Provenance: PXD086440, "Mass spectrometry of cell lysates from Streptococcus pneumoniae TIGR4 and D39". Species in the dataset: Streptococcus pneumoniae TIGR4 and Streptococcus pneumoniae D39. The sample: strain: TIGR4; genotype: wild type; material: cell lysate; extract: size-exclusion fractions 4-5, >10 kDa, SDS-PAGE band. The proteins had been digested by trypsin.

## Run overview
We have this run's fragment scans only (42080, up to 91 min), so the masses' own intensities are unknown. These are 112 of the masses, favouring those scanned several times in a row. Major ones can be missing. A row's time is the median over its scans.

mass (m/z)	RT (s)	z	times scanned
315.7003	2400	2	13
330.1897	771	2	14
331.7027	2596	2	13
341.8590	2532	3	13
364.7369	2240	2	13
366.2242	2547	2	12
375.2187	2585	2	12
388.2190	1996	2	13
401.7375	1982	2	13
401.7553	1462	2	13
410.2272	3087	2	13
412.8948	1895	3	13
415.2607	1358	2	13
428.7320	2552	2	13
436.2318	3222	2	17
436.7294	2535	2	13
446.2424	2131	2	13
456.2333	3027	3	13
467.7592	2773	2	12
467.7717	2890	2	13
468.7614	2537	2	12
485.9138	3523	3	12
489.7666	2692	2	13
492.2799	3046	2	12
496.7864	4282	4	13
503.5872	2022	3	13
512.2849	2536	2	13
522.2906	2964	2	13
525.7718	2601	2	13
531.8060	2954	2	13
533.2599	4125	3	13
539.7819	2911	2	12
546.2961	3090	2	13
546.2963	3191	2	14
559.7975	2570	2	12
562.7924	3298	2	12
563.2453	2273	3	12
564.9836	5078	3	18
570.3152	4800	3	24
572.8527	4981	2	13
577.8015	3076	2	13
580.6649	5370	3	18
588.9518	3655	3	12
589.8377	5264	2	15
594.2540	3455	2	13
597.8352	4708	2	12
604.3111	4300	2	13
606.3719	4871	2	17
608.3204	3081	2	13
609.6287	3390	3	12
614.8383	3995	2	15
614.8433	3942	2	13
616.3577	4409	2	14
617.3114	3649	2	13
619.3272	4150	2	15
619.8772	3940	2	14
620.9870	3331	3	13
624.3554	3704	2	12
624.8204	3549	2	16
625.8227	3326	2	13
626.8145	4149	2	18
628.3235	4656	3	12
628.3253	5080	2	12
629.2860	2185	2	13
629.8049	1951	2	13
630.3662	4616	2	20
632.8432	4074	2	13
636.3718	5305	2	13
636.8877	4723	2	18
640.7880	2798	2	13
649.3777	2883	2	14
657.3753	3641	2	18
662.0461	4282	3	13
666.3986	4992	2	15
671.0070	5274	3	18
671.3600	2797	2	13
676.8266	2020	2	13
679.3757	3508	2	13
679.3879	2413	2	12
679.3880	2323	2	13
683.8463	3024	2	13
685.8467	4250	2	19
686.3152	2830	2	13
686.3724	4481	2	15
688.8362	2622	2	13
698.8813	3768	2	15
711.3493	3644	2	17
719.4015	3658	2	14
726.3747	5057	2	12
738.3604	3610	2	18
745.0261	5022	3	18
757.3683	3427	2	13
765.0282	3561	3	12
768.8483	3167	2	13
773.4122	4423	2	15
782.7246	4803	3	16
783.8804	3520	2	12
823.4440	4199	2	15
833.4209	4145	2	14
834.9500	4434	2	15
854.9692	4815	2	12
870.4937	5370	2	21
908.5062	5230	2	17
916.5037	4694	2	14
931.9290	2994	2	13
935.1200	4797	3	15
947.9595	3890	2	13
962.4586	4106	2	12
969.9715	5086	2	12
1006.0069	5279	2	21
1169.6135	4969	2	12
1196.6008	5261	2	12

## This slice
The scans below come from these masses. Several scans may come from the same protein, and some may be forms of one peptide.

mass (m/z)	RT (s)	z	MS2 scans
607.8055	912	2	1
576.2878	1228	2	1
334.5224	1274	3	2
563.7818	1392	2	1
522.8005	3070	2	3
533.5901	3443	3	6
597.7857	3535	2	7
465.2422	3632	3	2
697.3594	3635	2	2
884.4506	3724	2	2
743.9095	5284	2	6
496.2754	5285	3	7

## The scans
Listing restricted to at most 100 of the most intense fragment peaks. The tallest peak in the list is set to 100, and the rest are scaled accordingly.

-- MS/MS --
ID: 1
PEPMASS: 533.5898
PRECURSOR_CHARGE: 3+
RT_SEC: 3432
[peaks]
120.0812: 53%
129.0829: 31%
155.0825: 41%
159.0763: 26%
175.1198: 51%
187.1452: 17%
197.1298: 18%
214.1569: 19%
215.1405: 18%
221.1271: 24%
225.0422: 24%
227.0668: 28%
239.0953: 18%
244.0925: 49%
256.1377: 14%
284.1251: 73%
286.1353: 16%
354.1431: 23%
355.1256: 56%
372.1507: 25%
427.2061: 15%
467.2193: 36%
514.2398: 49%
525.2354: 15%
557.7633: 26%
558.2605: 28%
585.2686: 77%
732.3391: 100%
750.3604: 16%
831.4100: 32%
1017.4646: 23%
Fragment annotation:
175.12: y1 +R
427.21: y3 +HD
514.24: y4 +S
585.27: y5 +A
732.34: y6 +F
831.41: y7 +V
1017.46: y9 +GE
557.76: y10^2 +P
244.09: b2 +QD
372.15: b3 +Q
227.07: b2-NH3
354.14: b3-H2O
355.13: b3-NH3
467.22: b4-H2O
155.08: internal-PG
159.08: internal-AS
284.13: internal-PGE
120.08: imm(F)
558.26: y10^2 iso1
Possible identities:
1. QDQIPGEVFASHDR 99%

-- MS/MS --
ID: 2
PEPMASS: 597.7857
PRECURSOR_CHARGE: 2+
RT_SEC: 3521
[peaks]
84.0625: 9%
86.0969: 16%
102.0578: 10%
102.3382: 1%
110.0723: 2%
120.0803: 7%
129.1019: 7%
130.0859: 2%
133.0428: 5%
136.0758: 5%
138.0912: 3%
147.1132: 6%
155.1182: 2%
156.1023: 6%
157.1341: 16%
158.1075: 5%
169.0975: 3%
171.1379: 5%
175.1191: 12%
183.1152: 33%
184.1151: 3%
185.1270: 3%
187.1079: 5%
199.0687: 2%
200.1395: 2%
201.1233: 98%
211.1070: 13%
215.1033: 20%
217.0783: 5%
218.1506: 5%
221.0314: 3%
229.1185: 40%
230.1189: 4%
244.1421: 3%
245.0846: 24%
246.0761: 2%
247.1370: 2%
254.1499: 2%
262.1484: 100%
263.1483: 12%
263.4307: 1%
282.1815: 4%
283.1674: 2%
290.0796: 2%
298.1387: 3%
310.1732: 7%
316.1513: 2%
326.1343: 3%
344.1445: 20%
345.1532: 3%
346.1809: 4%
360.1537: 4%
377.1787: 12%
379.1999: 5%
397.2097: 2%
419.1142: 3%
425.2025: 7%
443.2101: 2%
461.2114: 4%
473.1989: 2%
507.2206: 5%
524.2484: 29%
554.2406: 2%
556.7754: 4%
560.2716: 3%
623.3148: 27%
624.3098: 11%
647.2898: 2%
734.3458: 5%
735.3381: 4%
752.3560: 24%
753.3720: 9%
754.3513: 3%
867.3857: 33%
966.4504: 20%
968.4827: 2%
Fragment annotation:
175.12: y1 +R
262.15: y2 +S
377.18: y3 +D
524.25: y4 +F
623.31: y5 +V
752.36: y6 +E
867.39: y7 +D
966.45: y8 +V
229.12: b2 +EV
443.21: b4 +VD
244.14: y2-H2O
360.15: y3-NH3
507.22: y4-NH3
734.35: y6-H2O
735.34: y6-NH3
211.11: b2-H2O
310.17: b3-H2O
425.20: b4-H2O
554.24: b5-H2O
201.12: a2
187.11: internal-VD-CO
215.10: internal-VD
326.13: internal-VDE-H2O
344.14: internal-VDE
120.08: imm(F)
Possible identities:
1. EVVDEVFDSR 99%

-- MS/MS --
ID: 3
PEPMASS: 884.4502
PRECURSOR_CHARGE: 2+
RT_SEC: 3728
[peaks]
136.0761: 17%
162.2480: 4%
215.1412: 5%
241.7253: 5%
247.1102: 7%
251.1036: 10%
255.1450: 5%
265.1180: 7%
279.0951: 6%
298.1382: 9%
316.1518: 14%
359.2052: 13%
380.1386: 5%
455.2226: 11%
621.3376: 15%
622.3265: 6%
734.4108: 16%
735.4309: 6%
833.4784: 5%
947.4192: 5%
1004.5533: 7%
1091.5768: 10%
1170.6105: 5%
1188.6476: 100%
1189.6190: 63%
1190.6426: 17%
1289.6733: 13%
Fragment annotation:
359.21: y3 +SPR
621.34: y5 +YV
734.41: y6 +I
833.48: y7 +V
1004.55: y9 +GN
1091.58: y10 +S
1188.65: y11 +P
1289.67: y12 +T
316.15: b3 +LSD
255.15: y2-NH3
1170.61: y11-H2O
298.14: b3-H2O
247.11: internal-YT-H2O
265.12: internal-YT
455.22: internal-PSGNV
136.08: imm(Y)
Possible identities:
1. LSDYTPSGNVIYVSPR 99%

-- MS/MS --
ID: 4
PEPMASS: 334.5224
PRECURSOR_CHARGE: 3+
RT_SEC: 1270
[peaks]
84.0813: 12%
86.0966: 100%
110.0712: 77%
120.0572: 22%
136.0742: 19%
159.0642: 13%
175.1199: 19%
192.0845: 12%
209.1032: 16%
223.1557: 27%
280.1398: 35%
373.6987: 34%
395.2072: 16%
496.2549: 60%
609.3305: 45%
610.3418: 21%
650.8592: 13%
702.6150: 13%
Fragment annotation:
175.12: y1 +R
395.21: y3 +GY
496.25: y4 +T
609.33: y5 +L
373.70: y6^2 +H
209.10: internal-AH
280.14: internal-AAH
86.10: imm(L/I)
110.07: imm(H)
136.07: imm(Y)
Possible identities:
1. LAAHLTGYR 99%

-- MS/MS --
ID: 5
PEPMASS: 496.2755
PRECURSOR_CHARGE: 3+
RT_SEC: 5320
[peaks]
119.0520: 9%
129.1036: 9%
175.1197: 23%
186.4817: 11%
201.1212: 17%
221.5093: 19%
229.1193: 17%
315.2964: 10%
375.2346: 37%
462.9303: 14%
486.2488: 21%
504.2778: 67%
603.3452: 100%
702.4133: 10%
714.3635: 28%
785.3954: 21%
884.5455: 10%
Fragment annotation:
175.12: y1 +R
375.23: y3 +SL
504.28: y4 +E
603.35: y5 +V
702.41: y6 +V
486.25: b4
714.36: b6 +ID
785.40: b7 +A
201.12: internal-SL
229.12: internal-DI
Possible identities:
1. KEDIIDAVVESLR 99%

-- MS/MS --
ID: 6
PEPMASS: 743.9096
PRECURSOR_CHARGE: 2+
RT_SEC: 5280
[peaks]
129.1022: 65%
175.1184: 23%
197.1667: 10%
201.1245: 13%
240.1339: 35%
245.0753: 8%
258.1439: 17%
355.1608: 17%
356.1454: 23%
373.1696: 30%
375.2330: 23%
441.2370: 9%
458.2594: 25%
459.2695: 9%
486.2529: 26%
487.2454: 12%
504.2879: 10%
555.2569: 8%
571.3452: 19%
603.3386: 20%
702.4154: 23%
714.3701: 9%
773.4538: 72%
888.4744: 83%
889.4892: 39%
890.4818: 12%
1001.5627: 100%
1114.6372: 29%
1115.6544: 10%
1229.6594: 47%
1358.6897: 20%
Same neutral mass as scan 5, at another charge. The peaks in common include scan 5's b4, b6, y1, y3, y5 and y6.
Fragment annotation:
175.12: y1 +R
375.23: y3 +SL
603.34: y5 +VE
702.42: y6 +V
773.45: y7 +A
888.47: y8 +D
1001.56: y9 +I
1114.64: y10 +I
1229.66: y11 +D
1358.69: y12 +E
258.14: b2 +KE
373.17: b3 +D
486.25: b4 +I
714.37: b6 +ID
487.25: y4-NH3
240.13: b2-H2O
355.16: b3-H2O
356.15: b3-NH3
458.26: a4
201.12: internal-SL
245.08: internal-ED
Possible identities:
1. KEDIIDAVVESLR 99%

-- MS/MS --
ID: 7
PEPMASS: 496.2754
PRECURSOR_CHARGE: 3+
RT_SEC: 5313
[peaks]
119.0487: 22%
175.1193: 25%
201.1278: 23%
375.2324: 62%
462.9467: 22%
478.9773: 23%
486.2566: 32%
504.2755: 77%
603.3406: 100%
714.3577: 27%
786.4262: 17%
The same neutral mass as scan 6, in a different charge state. Shared peaks include scan 6's b4, b6, y1, y3 and y5.
Fragment annotation:
175.12: y1 +R
375.23: y3 +SL
504.28: y4 +E
603.34: y5 +V
486.26: b4
714.36: b6 +ID
Possible identities:
1. KEDIIDAVVESLR 99%

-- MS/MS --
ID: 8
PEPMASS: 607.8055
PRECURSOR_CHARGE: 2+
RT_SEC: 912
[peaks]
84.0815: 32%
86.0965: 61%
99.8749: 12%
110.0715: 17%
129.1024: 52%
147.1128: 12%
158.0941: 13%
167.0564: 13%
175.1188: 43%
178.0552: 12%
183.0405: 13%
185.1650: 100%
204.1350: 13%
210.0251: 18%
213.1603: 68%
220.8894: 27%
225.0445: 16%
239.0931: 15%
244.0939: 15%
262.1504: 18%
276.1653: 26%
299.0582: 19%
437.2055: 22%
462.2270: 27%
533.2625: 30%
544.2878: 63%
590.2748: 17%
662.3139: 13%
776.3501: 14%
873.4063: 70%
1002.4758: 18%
Fragment annotation:
175.12: y1 +R
276.17: y2 +T
462.23: y4 +GE
533.26: y5 +A
662.31: y6 +E
776.35: y7 +N
873.41: y8 +P
437.21: y8^2
213.16: b2 +IV
158.09: y1-NH3
185.17: a2
244.09: internal-NE
86.10: imm(L/I)
Possible identities:
1. IVEPNEAGETR 99%

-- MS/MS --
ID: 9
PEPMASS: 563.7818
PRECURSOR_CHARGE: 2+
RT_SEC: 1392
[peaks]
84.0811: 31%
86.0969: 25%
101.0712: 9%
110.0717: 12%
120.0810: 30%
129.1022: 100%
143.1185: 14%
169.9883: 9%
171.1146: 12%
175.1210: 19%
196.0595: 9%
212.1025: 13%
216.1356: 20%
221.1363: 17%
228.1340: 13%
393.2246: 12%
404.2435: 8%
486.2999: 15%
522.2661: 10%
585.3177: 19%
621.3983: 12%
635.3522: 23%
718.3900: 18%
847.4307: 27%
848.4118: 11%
Fragment annotation:
175.12: y1 +R
393.22: y3 +AF
522.27: y4 +E
635.35: y5 +L
216.14: b2 +SK
718.39: y6-CH4SO
847.43: y7-CH4SO
84.08: imm(K-NH3)
86.10: imm(L/I)
120.08: imm(F)
Possible identities:
1. SKEM(+15.99)LEAFR 99%

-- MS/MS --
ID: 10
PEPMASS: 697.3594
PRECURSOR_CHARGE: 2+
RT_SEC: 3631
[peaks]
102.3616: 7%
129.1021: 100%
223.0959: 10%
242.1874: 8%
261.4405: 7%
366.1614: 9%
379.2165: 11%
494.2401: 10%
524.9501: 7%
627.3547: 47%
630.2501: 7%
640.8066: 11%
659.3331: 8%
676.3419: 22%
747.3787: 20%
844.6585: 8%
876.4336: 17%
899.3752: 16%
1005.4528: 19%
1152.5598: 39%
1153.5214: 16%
Fragment annotation:
676.34: y6
747.38: y7 +A
876.43: y8 +E
1005.45: y9 +E
640.81: y11^2 +KF
242.19: b2 +IK
Possible identities:
1. IKFEEAPAEFGR 99%

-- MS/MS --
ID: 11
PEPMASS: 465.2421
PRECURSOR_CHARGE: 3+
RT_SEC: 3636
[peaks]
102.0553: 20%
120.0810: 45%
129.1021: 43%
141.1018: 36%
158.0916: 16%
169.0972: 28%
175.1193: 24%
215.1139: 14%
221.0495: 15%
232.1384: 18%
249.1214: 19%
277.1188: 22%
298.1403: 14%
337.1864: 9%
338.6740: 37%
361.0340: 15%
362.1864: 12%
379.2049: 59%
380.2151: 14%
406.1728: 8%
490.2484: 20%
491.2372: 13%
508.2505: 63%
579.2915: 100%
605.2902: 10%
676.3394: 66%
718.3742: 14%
Fragment annotation:
175.12: y1 +R
232.14: y2 +G
379.20: y3 +F
508.25: y4 +E
579.29: y5 +A
676.34: y6 +P
338.67: y6^2
718.37: b6
158.09: y1-NH3
215.11: y2-NH3
362.19: y3-NH3
490.25: y4-H2O
141.10: internal-AP-CO
169.10: internal-AP
249.12: internal-FE-CO
277.12: internal-FE
298.14: internal-EAP
102.06: imm(E)
120.08: imm(F)
Possible identities:
1. IKFEEAPAEFGR 95%

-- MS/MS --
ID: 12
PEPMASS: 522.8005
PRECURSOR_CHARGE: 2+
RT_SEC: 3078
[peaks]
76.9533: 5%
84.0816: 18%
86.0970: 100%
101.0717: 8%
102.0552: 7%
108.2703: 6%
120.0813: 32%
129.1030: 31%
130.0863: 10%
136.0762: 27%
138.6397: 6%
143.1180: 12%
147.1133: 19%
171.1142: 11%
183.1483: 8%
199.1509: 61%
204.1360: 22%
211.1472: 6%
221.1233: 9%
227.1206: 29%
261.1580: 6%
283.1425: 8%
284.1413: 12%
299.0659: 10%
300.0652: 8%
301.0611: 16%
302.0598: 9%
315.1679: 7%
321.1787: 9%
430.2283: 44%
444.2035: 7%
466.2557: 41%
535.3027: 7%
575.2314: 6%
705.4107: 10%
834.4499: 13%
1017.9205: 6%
Fragment annotation:
147.11: y1 +K
321.18: y3 +SS
535.30: y5 +TI
705.41: y7 +GL
834.45: y8 +E
466.26: y9^2 +P
211.15: b2 +LP
129.10: y1-H2O
130.09: y1-NH3
183.15: a2
84.08: imm(K-NH3)
86.10: imm(L/I)
102.06: imm(E)
Possible identities:
1. LPEGLTISSK 99%

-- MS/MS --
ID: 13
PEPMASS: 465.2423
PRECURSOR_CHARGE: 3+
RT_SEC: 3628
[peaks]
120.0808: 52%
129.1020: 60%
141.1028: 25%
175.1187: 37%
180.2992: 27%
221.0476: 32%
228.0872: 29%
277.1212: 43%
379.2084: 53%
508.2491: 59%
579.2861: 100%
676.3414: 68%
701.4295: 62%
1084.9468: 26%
The same precursor as scan 11 and at about the same time. The peaks in common include scan 11's y1, y3, y4, y5 and y6.
Fragment annotation:
175.12: y1 +R
379.21: y3 +FG
508.25: y4 +E
579.29: y5 +A
676.34: y6 +P
120.08: imm(F)
Possible identities:
1. IKFEEAPAEFGR 90%

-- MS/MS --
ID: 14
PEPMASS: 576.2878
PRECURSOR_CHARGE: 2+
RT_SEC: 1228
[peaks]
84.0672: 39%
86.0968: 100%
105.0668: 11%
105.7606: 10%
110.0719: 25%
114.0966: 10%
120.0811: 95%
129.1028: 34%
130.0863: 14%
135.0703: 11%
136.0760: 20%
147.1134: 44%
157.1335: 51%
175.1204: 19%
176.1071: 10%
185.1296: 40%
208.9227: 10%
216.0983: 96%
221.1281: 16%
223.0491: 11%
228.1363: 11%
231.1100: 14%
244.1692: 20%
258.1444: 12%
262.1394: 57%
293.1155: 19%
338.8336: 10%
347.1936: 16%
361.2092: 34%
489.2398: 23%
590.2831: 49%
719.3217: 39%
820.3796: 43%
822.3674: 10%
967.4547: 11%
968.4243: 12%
Fragment annotation:
175.12: y1 +R
489.24: y4 +GQE
590.28: y5 +T
719.32: y6 +E
820.38: y7 +T
967.45: y8 +F
185.13: b2 +LA
157.13: a2
86.10: imm(L/I)
120.08: imm(F)
Possible identities:
1. LAFTETGQER 99%

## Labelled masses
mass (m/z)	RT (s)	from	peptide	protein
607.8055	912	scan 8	IVEPNEAGETR	Immunity protein, putative (A0A0H2ZQK1)
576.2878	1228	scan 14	LAFTETGQER	Immunity protein, putative (A0A0H2ZQK1)
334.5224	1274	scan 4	LAAHLTGYR	nusA
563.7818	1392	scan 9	SKEM(+15.99)LEAFR	nusA
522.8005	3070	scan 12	LPEGLTISSK	Immunity protein, putative (A0A0H2ZQK1)
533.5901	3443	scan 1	QDQIPGEVFASHDR	nusA
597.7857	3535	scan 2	EVVDEVFDSR	nusA
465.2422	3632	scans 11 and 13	IKFEEAPAEFGR	nusA
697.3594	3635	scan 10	IKFEEAPAEFGR	nusA
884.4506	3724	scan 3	LSDYTPSGNVIYVSPR	Immunity protein, putative (A0A0H2ZQK1)
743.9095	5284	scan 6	KEDIIDAVVESLR	nusA
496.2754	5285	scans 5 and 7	KEDIIDAVVESLR	nusA

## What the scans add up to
- Scans 1, 2, 4, 5, 6, 7, 9, 10, 11 and 13: 6 peptides of Transcription termination/antitermination protein NusA (nusA, A0A0H2ZL13). These scans cover residues 2-10, 20-32, 63-72, 93-104, 164-177 and 341-349 of its 378 residues.
- Scans 3, 8, 12 and 14: 4 peptides of Immunity protein, putative (SPD_1785, A0A0H2ZQK1). These scans cover residues 72-82, 93-102, 387-402 and 472-481 of its 676 residues.